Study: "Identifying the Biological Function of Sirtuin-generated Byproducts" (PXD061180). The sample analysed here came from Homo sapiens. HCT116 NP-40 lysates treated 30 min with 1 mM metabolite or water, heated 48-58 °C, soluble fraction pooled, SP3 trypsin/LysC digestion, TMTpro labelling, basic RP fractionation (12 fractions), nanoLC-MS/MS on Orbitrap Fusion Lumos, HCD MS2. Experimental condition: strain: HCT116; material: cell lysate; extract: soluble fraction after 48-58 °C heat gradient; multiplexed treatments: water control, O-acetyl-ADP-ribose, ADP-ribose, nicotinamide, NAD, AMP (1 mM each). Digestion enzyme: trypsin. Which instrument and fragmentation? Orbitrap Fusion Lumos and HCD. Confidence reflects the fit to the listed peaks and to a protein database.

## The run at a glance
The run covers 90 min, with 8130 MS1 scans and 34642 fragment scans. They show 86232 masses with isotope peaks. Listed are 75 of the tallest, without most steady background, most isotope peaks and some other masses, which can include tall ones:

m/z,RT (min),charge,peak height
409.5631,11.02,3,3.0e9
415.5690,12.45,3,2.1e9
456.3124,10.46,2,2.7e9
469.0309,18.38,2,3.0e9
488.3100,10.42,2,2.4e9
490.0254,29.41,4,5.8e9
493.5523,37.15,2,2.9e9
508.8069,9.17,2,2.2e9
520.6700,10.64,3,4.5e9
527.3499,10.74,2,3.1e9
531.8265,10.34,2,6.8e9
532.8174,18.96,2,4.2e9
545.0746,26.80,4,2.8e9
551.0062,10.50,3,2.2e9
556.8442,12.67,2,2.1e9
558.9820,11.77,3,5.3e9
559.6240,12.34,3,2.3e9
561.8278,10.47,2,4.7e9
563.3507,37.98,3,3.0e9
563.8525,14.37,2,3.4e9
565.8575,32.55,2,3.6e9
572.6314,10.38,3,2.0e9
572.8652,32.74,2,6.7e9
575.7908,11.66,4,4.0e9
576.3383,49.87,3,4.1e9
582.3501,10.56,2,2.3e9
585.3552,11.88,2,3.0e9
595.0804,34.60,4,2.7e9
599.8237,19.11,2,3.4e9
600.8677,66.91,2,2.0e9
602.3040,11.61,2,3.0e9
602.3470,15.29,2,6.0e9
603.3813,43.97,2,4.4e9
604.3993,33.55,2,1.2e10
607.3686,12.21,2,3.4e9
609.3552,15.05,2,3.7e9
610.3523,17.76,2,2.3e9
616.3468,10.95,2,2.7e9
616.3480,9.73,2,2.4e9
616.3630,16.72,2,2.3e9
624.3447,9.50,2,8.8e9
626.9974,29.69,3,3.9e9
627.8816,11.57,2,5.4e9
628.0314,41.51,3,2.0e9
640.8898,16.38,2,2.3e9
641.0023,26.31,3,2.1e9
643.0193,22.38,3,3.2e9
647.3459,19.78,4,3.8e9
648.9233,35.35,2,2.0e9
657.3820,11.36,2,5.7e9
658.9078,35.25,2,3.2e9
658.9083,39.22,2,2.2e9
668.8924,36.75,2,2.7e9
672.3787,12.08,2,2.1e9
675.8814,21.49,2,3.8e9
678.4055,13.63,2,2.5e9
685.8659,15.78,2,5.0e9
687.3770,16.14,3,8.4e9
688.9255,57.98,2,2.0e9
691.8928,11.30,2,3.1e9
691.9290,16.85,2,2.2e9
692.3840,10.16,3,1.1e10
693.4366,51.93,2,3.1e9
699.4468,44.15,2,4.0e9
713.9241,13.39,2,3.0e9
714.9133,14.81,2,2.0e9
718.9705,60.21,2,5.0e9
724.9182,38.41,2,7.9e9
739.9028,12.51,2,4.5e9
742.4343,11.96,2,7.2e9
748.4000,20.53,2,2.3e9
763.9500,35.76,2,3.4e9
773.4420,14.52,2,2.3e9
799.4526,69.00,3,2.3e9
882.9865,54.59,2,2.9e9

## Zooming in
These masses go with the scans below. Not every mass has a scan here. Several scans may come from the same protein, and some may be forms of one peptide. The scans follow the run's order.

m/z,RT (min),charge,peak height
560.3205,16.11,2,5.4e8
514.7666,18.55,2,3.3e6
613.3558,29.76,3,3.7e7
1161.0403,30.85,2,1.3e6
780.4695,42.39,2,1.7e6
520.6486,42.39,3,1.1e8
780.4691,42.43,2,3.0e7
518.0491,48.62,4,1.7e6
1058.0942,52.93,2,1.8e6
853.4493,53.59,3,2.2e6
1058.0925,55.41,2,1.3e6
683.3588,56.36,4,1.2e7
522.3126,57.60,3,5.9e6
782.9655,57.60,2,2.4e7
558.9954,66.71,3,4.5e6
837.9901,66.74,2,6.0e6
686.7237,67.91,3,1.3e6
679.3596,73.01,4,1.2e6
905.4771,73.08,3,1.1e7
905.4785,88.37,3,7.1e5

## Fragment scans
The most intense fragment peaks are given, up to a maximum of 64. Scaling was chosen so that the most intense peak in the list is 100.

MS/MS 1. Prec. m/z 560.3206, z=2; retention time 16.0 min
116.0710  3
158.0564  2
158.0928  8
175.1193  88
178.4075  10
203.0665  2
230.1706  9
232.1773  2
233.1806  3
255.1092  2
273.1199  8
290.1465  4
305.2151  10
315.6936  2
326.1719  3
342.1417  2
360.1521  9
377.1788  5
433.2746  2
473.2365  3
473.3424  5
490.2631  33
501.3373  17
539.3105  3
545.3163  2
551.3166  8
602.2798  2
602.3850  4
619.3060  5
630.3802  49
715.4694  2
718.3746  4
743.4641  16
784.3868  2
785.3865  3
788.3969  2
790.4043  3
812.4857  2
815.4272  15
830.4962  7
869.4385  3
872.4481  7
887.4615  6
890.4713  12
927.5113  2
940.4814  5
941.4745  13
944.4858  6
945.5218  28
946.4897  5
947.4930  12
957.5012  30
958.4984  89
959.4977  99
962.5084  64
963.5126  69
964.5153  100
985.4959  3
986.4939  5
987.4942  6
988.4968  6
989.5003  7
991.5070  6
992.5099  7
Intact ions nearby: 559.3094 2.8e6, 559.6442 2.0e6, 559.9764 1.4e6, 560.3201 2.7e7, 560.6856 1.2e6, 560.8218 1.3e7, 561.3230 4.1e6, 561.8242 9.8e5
Assignment: [+304.2071]-PVELSDR, probability 98%
From: T-complex protein 1 subunit delta (CCT4, P50991) (or a close relative)
Peaks accounted for: y1-NH3 (158.0928), y1 (175.1193), y2-NH3 (273.1199), y2 (290.1465), whole tag (305.2151), y3-NH3 (360.1521), y3 (377.1788), y4-NH3 (473.2365), a2 (473.3424), y4 (490.2631), b2 (501.3373), precursor-H2O++ (551.3166), y5-NH3 (602.2798), a3 (602.3850), y5 (619.3060), b3 (630.3802), a4 (715.4694), y6 (718.3746), b4 (743.4641), b5-H2O (812.4857), b5 (830.4962), b6-H2O (927.5113), b6 (945.5218)

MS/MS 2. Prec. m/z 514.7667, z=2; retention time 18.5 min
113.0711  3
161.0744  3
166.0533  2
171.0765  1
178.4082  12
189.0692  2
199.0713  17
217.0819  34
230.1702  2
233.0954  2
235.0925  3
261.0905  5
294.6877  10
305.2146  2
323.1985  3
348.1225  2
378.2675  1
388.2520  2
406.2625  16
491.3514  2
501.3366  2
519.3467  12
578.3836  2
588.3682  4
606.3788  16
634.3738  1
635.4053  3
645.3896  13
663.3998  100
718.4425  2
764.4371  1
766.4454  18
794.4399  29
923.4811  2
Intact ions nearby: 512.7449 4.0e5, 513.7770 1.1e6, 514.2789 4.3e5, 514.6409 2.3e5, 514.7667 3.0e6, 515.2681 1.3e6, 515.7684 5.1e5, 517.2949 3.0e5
Assignment: [+304.2071]-TLSGMES, probability 99%
From: T-complex protein 1 subunit delta (CCT4, P50991)
Peaks accounted for: int. GM-CO (161.0744), int. GM (189.0692), y2-H2O (217.0819), int. ME-CO (233.0954), y2 (235.0925), int. ME (261.0905), whole tag (305.2146), y3-H2O (348.1225), a1 (378.2675), b1 (406.2625), a2 (491.3514), b2-H2O (501.3366), b2 (519.3467), a3 (578.3836), b3-H2O (588.3682), b3 (606.3788), a4 (635.4053), b4-H2O (645.3896), b4 (663.3998), a5 (766.4454), b5 (794.4399), b6 (923.4811)

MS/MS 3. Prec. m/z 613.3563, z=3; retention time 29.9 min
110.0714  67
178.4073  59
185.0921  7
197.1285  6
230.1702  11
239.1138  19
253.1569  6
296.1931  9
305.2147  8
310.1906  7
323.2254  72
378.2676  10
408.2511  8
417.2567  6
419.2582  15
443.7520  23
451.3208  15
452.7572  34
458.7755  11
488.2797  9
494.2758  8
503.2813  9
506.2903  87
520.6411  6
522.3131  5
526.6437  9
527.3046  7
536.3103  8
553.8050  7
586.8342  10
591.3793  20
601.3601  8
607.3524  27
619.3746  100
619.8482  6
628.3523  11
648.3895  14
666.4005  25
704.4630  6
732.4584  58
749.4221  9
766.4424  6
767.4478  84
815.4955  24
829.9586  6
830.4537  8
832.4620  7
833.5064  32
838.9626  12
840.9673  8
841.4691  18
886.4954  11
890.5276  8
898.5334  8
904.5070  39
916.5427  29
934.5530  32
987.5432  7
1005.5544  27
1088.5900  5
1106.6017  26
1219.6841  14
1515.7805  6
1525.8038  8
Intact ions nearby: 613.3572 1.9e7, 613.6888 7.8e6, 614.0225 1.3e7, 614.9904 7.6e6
Assignment: unidentified

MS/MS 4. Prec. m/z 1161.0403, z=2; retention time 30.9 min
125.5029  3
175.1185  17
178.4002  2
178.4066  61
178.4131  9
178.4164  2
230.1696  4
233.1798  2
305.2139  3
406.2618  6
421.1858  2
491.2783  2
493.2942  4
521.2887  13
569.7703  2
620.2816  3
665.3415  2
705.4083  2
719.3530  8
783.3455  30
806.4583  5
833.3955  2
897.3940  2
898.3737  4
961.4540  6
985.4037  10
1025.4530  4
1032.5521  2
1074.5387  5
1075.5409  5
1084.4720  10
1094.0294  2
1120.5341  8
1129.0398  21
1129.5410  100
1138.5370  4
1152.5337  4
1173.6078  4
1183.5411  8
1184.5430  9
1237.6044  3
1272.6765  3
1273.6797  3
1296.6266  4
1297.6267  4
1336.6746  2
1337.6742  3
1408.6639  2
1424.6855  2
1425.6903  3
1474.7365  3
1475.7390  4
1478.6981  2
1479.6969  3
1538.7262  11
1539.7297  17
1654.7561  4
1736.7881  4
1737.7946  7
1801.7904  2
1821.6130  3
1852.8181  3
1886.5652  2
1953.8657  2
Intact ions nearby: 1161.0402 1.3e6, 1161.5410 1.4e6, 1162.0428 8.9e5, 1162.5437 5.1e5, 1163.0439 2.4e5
Assignment: [+304.2071]-TDM[+15.9949]DNQIVVSDYAQMDR, probability 99%
From: T-complex protein 1 subunit delta (CCT4, P50991)
Peaks accounted for: y1 (175.1185), whole tag (305.2139), b1 (406.2618), y3 (421.1858), a2 (493.2942), b2 (521.2887), y5 (620.2816), b4-CH4SO (719.3530), b4 (783.3455), b5-CH4SO (833.3955), b5 (897.3940), y7 (898.3737), b6-CH4SO (961.4540), y8 (985.4037), b6 (1025.4530), b7-CH4SO (1074.5387), b7-CH4SO iso1 (1075.5409), y9 (1084.4720), b7-H2O (1120.5341), precursor-CH4SO++ (1129.0398), b7 (1138.5370), precursor-NH3++ (1152.5337), b8-CH4SO (1173.6078), y10 (1183.5411), y10 iso1 (1184.5430), b8 (1237.6044), b9-CH4SO (1272.6765), b9-CH4SO iso1 (1273.6797), y11 (1296.6266), y11 iso1 (1297.6267), b9 (1336.6746), b9 iso1 (1337.6742), y12 (1424.6855), y12 iso1 (1425.6903), b11-CH4SO (1474.7365), b11-CH4SO iso1 (1475.7390), b11 (1538.7262), b11 iso1 (1539.7297), y15-CH4SO (1736.7881), y15-CH4SO iso1 (1737.7946)

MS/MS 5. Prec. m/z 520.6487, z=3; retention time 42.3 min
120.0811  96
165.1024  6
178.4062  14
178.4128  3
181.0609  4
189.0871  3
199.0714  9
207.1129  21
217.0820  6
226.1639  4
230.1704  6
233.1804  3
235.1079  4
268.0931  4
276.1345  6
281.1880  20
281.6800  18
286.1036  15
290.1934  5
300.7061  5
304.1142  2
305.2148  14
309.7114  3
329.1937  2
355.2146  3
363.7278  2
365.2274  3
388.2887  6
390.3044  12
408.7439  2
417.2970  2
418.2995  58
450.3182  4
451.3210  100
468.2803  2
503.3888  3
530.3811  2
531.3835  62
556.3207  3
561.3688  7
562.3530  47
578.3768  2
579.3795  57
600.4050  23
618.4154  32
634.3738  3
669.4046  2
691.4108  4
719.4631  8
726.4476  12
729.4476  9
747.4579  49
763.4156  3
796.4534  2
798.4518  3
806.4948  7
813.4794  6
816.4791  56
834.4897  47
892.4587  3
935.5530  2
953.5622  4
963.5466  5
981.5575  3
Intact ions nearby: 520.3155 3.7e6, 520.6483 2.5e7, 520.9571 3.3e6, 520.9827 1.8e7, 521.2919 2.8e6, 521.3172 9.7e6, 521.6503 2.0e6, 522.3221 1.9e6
Assignment: [+304.2071]-IISESFQK[+304.2071], probability 99%
From: T-complex protein 1 subunit delta (CCT4, P50991)
Peaks accounted for: imm. F (120.0811), int. SE-CO (189.0871), int. SE-H2O (199.0714), int. SF-CO (207.1129), int. SE (217.0820), y1++ (226.1639), int. SF (235.1079), int. FQ (276.1345), y2-NH3++ (281.6800), int. SES-H2O (286.1036), y2++ (290.1934), int. SES (304.1142), whole tag (305.2148), y3-NH3++ (355.2146), y3++ (363.7278), a1 (390.3044), b1 (418.2995), y1 (451.3210), a2 (503.3888), b2 (531.3835), y2-H2O (561.3688), y2-NH3 (562.3530), y2 (579.3795), b3-H2O (600.4050), b3 (618.4154), a4 (719.4631), y3 (726.4476), b4-H2O (729.4476), b4 (747.4579), y4-NH3 (796.4534), a5 (806.4948), y4 (813.4794), b5-H2O (816.4791), b5 (834.4897), a6 (953.5622), b6-H2O (963.5466), b6 (981.5575)

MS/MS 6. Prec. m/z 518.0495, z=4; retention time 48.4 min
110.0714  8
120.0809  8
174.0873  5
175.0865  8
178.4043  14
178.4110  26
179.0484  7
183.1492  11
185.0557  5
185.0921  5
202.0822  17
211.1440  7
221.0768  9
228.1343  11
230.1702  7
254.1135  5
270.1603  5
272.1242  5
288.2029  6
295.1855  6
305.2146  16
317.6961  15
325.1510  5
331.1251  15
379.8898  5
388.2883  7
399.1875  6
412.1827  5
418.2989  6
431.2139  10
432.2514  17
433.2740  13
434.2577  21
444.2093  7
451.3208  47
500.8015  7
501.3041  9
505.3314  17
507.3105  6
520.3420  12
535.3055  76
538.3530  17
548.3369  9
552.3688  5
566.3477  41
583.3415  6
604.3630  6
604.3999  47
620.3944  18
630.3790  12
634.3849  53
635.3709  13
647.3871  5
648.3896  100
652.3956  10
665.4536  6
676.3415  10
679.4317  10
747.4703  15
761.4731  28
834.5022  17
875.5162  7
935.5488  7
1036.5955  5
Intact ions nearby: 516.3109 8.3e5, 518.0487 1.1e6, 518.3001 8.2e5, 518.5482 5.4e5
Assignment: not identified

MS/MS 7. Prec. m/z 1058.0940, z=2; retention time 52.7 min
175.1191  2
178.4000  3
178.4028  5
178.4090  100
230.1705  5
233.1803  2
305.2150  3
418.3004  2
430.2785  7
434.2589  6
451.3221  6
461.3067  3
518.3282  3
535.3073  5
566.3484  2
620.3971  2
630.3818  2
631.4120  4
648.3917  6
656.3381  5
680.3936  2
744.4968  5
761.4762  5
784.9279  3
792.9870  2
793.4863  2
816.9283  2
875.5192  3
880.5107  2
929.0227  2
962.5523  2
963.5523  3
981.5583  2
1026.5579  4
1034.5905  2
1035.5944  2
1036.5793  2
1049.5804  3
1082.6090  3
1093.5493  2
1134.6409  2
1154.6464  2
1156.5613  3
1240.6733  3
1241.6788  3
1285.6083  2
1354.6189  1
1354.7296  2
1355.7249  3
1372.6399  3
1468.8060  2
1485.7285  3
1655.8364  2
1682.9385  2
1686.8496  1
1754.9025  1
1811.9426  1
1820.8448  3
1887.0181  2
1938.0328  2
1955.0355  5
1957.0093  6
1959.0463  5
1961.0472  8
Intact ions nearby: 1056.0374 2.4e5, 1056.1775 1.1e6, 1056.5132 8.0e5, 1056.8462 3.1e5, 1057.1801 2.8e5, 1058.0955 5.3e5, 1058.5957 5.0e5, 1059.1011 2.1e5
Assignment: [+304.2071]-ETLLNSATTSLNS[+27.9949]K[+304.2071], probability 90%
From: T-complex protein 1 subunit delta (CCT4, P50991)
Peaks accounted for: whole tag (305.2150), b1 (434.2589), y1 (451.3221), b2 (535.3073), y2 (566.3484), a3 (620.3971), b3-H2O (630.3818), b3 (648.3917), y3 (680.3936), b4 (761.4762), b5 (875.5192), y5 (880.5107), b6 (962.5523), y6-H2O (963.5523), y6 (981.5583), precursor-NH3++ (1049.5804), y7 (1082.6090), b8 (1134.6409), y9 (1240.6733), y9 iso1 (1241.6788), y10 (1354.7296)

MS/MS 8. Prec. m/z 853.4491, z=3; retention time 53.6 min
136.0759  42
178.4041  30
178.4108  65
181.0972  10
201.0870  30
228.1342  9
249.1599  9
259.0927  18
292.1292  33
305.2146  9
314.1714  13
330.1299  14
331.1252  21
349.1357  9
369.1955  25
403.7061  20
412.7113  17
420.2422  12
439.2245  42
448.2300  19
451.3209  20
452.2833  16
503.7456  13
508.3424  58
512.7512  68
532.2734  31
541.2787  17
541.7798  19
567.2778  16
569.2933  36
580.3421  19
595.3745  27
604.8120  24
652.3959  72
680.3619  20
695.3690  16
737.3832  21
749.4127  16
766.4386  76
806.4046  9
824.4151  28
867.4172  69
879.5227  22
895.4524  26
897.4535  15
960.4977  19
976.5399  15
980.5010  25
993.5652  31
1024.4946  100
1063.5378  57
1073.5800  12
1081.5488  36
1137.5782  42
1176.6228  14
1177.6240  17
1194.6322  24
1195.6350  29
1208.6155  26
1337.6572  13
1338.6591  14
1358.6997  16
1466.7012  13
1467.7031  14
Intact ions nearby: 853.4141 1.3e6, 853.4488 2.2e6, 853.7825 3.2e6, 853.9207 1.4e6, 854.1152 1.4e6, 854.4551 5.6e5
Assignment: [+304.2071]-DM[+15.9949]LGSAELAEEVNLNGSGK[+304.2071], probability 99%
From: T-complex protein 1 subunit delta (CCT4, P50991)
Peaks accounted for: whole tag (305.2146), int. AEL (314.1714), int. AEE (330.1299), b1 (420.2422), y1 (451.3209), y2 (508.3424), b2 (567.2778), y3 (595.3745), y4 (652.3959), b3 (680.3619), b4 (737.3832), y5-NH3 (749.4127), y5 (766.4386), b5-H2O (806.4046), b5 (824.4151), y6 (879.5227), b6 (895.4524), b7-CH4SO (960.4977), y7-NH3 (976.5399), y7 (993.5652), b7 (1024.4946), b8-CH4SO (1073.5800), b8 (1137.5782), b9 (1208.6155), b10 (1337.6572), b10 iso1 (1338.6591), b11 (1466.7012), b11 iso1 (1467.7031)

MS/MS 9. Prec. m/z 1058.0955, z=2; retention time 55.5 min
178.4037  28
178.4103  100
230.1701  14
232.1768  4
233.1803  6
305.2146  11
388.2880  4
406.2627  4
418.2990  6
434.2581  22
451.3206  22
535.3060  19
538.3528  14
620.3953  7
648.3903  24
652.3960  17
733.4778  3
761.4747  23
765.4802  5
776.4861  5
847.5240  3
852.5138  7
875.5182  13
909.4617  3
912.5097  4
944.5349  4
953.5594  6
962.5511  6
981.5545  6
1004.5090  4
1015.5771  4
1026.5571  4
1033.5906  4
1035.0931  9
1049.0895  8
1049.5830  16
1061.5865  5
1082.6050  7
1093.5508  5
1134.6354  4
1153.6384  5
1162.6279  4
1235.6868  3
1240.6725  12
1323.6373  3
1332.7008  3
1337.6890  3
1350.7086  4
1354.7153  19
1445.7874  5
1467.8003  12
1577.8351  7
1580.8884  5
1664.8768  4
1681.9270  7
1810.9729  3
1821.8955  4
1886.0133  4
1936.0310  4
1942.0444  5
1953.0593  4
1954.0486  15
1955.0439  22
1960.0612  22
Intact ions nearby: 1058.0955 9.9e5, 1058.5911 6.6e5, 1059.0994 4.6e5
Assignment: [+304.2071]-ETLLNSATT[+27.9949]SLNSK[+304.2071], probability 40%; else [+304.2071]-ETLLNSAT[+27.9949]TSLNSK[+304.2071], probability 35%; else [+304.2071]-ETLLNSATTS[+27.9949]LNSK[+304.2071], probability 15%
Too few site-determining ions to place the modification firmly.
From: T-complex protein 1 subunit delta (CCT4, P50991)
Peaks accounted for (first sequence): whole tag (305.2146), a1 (406.2627), b1 (434.2581), y1 (451.3206), b2 (535.3060), y2 (538.3528), a3 (620.3953), b3 (648.3903), y3 (652.3960), a4 (733.4778), b4 (761.4747), y4 (765.4802), a5 (847.5240), y5 (852.5138), b5 (875.5182), b6-H2O (944.5349), b6 (962.5511), y6 (981.5545), b7-H2O (1015.5771), b7 (1033.5906), precursor-H2O++ (1049.0895), precursor-NH3++ (1049.5830), y7 (1082.6050), b8 (1134.6354), y8 (1153.6384), y9 (1240.6725), b10-H2O (1332.7008), y10-NH3 (1337.6890), b10 (1350.7086), y10 (1354.7153), b11-H2O (1445.7874), y11 (1467.8003), b12 (1577.8351), y12 (1580.8884), b13 (1664.8768), y13 (1681.9270)

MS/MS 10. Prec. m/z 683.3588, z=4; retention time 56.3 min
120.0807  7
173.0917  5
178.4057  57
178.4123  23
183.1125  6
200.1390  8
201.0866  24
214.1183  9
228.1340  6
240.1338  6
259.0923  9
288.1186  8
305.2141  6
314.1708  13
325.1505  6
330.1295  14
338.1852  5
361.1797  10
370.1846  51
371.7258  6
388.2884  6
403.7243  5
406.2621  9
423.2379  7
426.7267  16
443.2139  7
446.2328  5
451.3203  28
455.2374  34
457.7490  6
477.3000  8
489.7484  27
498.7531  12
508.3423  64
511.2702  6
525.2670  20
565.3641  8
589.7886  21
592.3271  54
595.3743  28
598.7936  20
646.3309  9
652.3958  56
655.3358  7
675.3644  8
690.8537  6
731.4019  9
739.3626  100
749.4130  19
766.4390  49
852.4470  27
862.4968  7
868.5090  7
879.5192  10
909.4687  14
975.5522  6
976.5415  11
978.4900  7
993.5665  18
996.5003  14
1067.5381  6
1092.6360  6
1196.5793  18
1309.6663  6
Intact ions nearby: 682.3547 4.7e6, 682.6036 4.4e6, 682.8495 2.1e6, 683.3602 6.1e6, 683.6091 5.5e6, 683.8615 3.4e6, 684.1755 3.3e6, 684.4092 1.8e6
Against scan 8, this peptide measures about 172.08 Da heavier. Shared peaks include that scan's y1, y2, y3, y4, y5, y6 and y7. Moved by the same mass: that scan's b1 to 592.3271 (b3 here), b2 to 739.3626 (b4 here), b3 to 852.4470 (b5 here), b4 to 909.4687 (b6 here), b5 to 996.5003 (b7 here).
Assignment: [+304.2071]-TADM[+15.9949]LGSAELAEEVNLNGSGK[+304.2071], probability 99%
From: T-complex protein 1 subunit delta (CCT4, P50991)
Peaks accounted for: int. AE-CO (173.0917), int. NL-CO (200.1390), int. AE (201.0866), int. VN (214.1183), int. NL (228.1340), int. EE (259.0923), int. SAE (288.1186), whole tag (305.2141), int. AEL (314.1708), int. AEE (330.1295), b1 (406.2621), int. ELAE (443.2139), y1 (451.3203), b2 (477.3000), y2 (508.3423), b3 (592.3271), y3 (595.3743), y4 (652.3958), b4-CH4SO (675.3644), b4 (739.3626), y5-NH3 (749.4130), y5 (766.4390), b5 (852.4470), y6-NH3 (862.4968), y6 (879.5192), b6 (909.4687), y7-H2O (975.5522), y7-NH3 (976.5415), b7-H2O (978.4900), y7 (993.5665), b7 (996.5003), b8 (1067.5381), y8 (1092.6360), b9 (1196.5793), b10 (1309.6663)

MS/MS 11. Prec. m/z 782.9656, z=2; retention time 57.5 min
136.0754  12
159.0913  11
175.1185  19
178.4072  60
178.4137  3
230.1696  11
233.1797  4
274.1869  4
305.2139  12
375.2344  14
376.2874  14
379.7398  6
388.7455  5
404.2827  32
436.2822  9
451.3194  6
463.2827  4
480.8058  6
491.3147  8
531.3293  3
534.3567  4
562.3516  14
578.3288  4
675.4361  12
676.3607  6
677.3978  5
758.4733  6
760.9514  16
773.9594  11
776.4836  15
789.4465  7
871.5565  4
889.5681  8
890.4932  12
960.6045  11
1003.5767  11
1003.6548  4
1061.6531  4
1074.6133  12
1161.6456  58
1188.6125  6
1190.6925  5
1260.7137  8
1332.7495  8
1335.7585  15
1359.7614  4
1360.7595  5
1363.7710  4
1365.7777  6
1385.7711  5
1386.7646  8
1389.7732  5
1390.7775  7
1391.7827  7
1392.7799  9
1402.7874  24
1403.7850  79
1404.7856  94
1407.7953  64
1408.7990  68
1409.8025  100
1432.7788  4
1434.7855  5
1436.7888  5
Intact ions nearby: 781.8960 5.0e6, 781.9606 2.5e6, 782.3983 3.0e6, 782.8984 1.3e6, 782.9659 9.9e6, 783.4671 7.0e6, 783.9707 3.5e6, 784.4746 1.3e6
Assignment: [+304.2071]-VSALTLATETVR, probability 99%
From: T-complex protein 1 subunit delta (CCT4, P50991)
Peaks accounted for: y1 (175.1185), y2 (274.1869), whole tag (305.2139), y3 (375.2344), a1 (376.2874), b1 (404.2827), b2 (491.3147), a3 (534.3567), b3 (562.3516), b4 (675.4361), y6 (676.3607), b5-H2O (758.4733), precursor-H2O++ (773.9594), b5 (776.4836), y7 (789.4465), b6-H2O (871.5565), b6 (889.5681), y8 (890.4932), b7 (960.6045), y9 (1003.5767), b8 (1061.6531), y10 (1074.6133), y11 (1161.6456), b9 (1190.6925)

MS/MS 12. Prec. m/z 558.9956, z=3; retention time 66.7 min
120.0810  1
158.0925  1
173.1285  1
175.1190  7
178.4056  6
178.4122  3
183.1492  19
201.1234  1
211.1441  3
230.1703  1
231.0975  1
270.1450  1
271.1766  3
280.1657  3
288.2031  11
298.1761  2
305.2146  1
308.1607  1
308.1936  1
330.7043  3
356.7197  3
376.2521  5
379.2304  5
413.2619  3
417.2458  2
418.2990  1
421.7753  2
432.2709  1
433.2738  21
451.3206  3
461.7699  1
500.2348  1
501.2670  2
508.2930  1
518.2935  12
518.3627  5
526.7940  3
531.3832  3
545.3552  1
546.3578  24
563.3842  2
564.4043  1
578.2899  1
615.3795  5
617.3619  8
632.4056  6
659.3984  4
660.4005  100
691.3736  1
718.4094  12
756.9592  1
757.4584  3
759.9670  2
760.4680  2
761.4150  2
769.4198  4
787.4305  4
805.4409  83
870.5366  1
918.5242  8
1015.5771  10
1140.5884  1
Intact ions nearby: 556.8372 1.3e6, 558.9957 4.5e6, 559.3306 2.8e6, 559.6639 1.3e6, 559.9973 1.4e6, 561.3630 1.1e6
Assignment: [+304.2071]-AGLNPISTVTELR, probability 99%
From: T-complex protein 1 subunit delta (CCT4, P50991)
Peaks accounted for: y1-NH3 (158.0925), int. IS-CO (173.1285), y1 (175.1190), int. PI-CO (183.1492), int. IS (201.1234), int. PI (211.1441), int. TE (231.0975), y2-NH3 (271.1766), int. PIS-H2O (280.1657), y2 (288.2031), int. PIS (298.1761), whole tag (305.2146), b1 (376.2521), y3 (417.2458), b2 (433.2738), y4-NH3 (501.2670), y9++ (508.2930), y4 (518.2935), a3 (518.3627), b3 (546.3578), y5 (617.3619), a4 (632.4056), b4 (660.4005), y6 (718.4094), b5 (757.4584), y7-H2O (787.4305), y7 (805.4409), b6 (870.5366), y8 (918.5242), y9 (1015.5771)

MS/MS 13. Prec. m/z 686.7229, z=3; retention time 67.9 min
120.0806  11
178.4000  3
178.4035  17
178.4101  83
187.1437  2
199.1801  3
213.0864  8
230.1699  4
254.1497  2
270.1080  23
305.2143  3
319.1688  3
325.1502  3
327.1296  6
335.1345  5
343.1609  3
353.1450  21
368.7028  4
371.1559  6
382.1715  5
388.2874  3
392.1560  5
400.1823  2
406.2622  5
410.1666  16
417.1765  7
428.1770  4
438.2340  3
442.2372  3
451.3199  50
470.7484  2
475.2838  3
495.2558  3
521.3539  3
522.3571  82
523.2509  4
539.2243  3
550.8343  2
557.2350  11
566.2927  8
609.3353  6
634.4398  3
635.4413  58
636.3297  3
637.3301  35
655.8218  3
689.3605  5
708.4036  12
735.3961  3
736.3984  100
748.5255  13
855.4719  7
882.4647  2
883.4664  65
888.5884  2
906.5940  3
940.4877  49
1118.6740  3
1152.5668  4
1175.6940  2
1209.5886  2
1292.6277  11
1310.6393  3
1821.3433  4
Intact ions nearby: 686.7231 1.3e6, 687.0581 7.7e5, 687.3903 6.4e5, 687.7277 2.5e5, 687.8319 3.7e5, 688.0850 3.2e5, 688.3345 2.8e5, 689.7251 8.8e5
Assignment: [+304.2071]-TC[+57.0215]AVFGPDGTLLAK[+304.2071], probability 99%
From: Omega-amidase NIT2 (NIT2, Q9NQR4)
Peaks accounted for: imm. F (120.0806), int. PD (213.0864), int. GPD (270.1080), whole tag (305.2143), int. GPDG (327.1296), int. PDGT (371.1559), b1 (406.2622), int. FGPD (417.1765), y1 (451.3199), y2 (522.3571), y8-H2O++ (550.8343), b2 (566.2927), a3 (609.3353), y3 (635.4413), b3 (637.3301), a4 (708.4036), b4 (736.3984), y4 (748.5255), a5 (855.4719), b5 (883.4664), y6-H2O (888.5884), y6 (906.5940), b6 (940.4877), y8 (1118.6740), b8 (1152.5668), y9 (1175.6940), b9 (1209.5886), b10-H2O (1292.6277), b10 (1310.6393)

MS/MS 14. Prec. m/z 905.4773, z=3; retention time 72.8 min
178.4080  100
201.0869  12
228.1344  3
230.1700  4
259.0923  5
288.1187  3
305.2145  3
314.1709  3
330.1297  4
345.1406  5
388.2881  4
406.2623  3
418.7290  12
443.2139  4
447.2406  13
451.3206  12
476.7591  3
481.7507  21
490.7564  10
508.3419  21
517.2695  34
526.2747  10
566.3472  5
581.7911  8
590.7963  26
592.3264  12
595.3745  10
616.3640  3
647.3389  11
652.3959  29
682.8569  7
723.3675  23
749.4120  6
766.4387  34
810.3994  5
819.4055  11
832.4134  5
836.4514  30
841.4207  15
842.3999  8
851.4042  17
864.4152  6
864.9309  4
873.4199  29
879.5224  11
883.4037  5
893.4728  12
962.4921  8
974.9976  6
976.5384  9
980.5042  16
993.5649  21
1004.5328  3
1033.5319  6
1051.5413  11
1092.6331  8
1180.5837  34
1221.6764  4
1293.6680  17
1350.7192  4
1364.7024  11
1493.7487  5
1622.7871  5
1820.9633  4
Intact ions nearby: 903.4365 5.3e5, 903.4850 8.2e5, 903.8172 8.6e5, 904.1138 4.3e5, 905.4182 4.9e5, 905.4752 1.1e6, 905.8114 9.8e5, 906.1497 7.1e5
Against scan 10, the neutral mass is about 16.00 Da lighter. The peaks in common include that scan's y1, y2, y3, y4, y5, y6, y7 and y8. Shifted by that mass: scan 10's b4 to 723.3675, b5 to 836.4514, b6 to 893.4728, b7 to 980.5042, b8 to 1051.5413.
Assignment: [+304.2071]-TADMLGSAELAEEVNLNGSGK[+304.2071], probability 99%
From: T-complex protein 1 subunit delta (CCT4, P50991)
Peaks accounted for: int. AE (201.0869), int. NL (228.1344), int. EE (259.0923), int. SAE (288.1187), whole tag (305.2145), int. AEL (314.1709), int. AEE (330.1297), int. GSAE (345.1406), b1 (406.2623), int. ELAE (443.2139), y1 (451.3206), y2 (508.3419), b3 (592.3264), y3 (595.3745), y4 (652.3959), b4 (723.3675), y5-NH3 (749.4120), y5 (766.4387), b5 (836.4514), y6 (879.5224), b6 (893.4728), b7-H2O (962.4921), y7-NH3 (976.5384), b7 (980.5042), y7 (993.5649), b8-H2O (1033.5319), b8 (1051.5413), y8 (1092.6331), b9 (1180.5837), y9 (1221.6764), b10 (1293.6680), y10 (1350.7192), b11 (1364.7024), b12 (1493.7487), b13 (1622.7871)

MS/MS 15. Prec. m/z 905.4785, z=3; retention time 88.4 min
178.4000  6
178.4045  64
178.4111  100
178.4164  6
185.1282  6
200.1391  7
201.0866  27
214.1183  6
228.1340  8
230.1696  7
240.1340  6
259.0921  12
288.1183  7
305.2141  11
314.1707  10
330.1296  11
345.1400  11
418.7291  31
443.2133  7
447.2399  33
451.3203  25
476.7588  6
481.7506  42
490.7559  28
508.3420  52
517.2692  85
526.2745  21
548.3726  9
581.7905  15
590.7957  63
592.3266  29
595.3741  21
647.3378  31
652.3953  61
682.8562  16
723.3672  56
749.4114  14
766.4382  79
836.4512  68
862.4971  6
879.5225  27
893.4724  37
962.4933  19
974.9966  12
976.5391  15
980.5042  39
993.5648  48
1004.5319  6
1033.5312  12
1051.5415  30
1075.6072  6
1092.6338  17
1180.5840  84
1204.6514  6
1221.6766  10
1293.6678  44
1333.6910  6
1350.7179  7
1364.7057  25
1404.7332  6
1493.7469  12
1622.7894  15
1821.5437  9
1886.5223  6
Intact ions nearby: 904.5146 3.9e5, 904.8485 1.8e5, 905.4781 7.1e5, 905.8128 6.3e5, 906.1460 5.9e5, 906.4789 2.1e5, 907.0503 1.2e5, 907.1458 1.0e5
Same precursor as scan 14, but 16 min later. Recurring here: that scan's y3, y4, y5, y6, y7, y8, y9 and y10.
Assignment: [+304.2071]-TADMLGSAELAEEVNLNGSGK[+304.2071], probability 99%
From: T-complex protein 1 subunit delta (CCT4, P50991)
Peaks accounted for: int. LA (185.1282), int. NL-CO (200.1391), int. AE (201.0866), int. VN (214.1183), int. NL (228.1340), int. EE (259.0921), int. SAE (288.1183), whole tag (305.2141), int. AEL (314.1707), int. AEE (330.1296), int. GSAE (345.1400), int. ELAE (443.2133), y1 (451.3203), y2 (508.3420), b3 (592.3266), y3 (595.3741), y4 (652.3953), b4 (723.3672), y5-NH3 (749.4114), y5 (766.4382), b5 (836.4512), y6-NH3 (862.4971), y6 (879.5225), b6 (893.4724), b7-H2O (962.4933), y7-NH3 (976.5391), b7 (980.5042), y7 (993.5648), b8-H2O (1033.5312), b8 (1051.5415), y8-NH3 (1075.6072), y8 (1092.6338), b9 (1180.5840), y9-NH3 (1204.6514), y9 (1221.6766), b10 (1293.6678), y10-NH3 (1333.6910), y10 (1350.7179), b11 (1364.7057), y11-NH3 (1404.7332), b12 (1493.7469), b13 (1622.7894)

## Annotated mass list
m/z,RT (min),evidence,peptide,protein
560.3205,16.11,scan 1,[+304.2071]-PVELSDR,CCT4 (or a close relative)
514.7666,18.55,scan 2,[+304.2071]-TLSGMES,CCT4
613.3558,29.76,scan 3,not assigned,-
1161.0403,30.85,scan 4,[+304.2071]-TDM[+15.9949]DNQIVVSDYAQMDR,CCT4
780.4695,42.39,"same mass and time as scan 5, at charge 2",[+304.2071]-IISESFQK[+304.2071],CCT4
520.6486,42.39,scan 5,[+304.2071]-IISESFQK[+304.2071],CCT4
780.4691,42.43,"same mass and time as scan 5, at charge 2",[+304.2071]-IISESFQK[+304.2071],CCT4
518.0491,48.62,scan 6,not assigned,-
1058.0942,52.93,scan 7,[+304.2071]-ETLLNSATTSLNS[+27.9949]K[+304.2071],CCT4
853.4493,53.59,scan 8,[+304.2071]-DM[+15.9949]LGSAELAEEVNLNGSGK[+304.2071],CCT4
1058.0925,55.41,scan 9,[+304.2071]-ETLLNSATT[+27.9949]SLNSK[+304.2071] (site uncertain),CCT4
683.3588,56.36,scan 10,[+304.2071]-TADM[+15.9949]LGSAELAEEVNLNGSGK[+304.2071],CCT4
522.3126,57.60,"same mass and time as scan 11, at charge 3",[+304.2071]-VSALTLATETVR,CCT4
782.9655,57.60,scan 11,[+304.2071]-VSALTLATETVR,CCT4
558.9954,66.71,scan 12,[+304.2071]-AGLNPISTVTELR,CCT4
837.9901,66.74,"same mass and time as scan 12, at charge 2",[+304.2071]-AGLNPISTVTELR,CCT4
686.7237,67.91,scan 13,[+304.2071]-TC[+57.0215]AVFGPDGTLLAK[+304.2071],NIT2
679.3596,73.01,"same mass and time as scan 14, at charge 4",[+304.2071]-TADMLGSAELAEEVNLNGSGK[+304.2071],CCT4
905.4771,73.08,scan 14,[+304.2071]-TADMLGSAELAEEVNLNGSGK[+304.2071],CCT4
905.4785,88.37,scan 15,[+304.2071]-TADMLGSAELAEEVNLNGSGK[+304.2071],CCT4

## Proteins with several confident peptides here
- Scans 1, 2, 4, 5, 7, 8, 9, 10, 11, 12, 14 and 15: 9 peptides of T-complex protein 1 subunit delta (CCT4, P50991). These scans cover residues 132-139, 154-174, 258-274, 352-372, 442-448, 469-481 and 516-527 of its 539 residues. 1 of the peptides could also come from a close relative.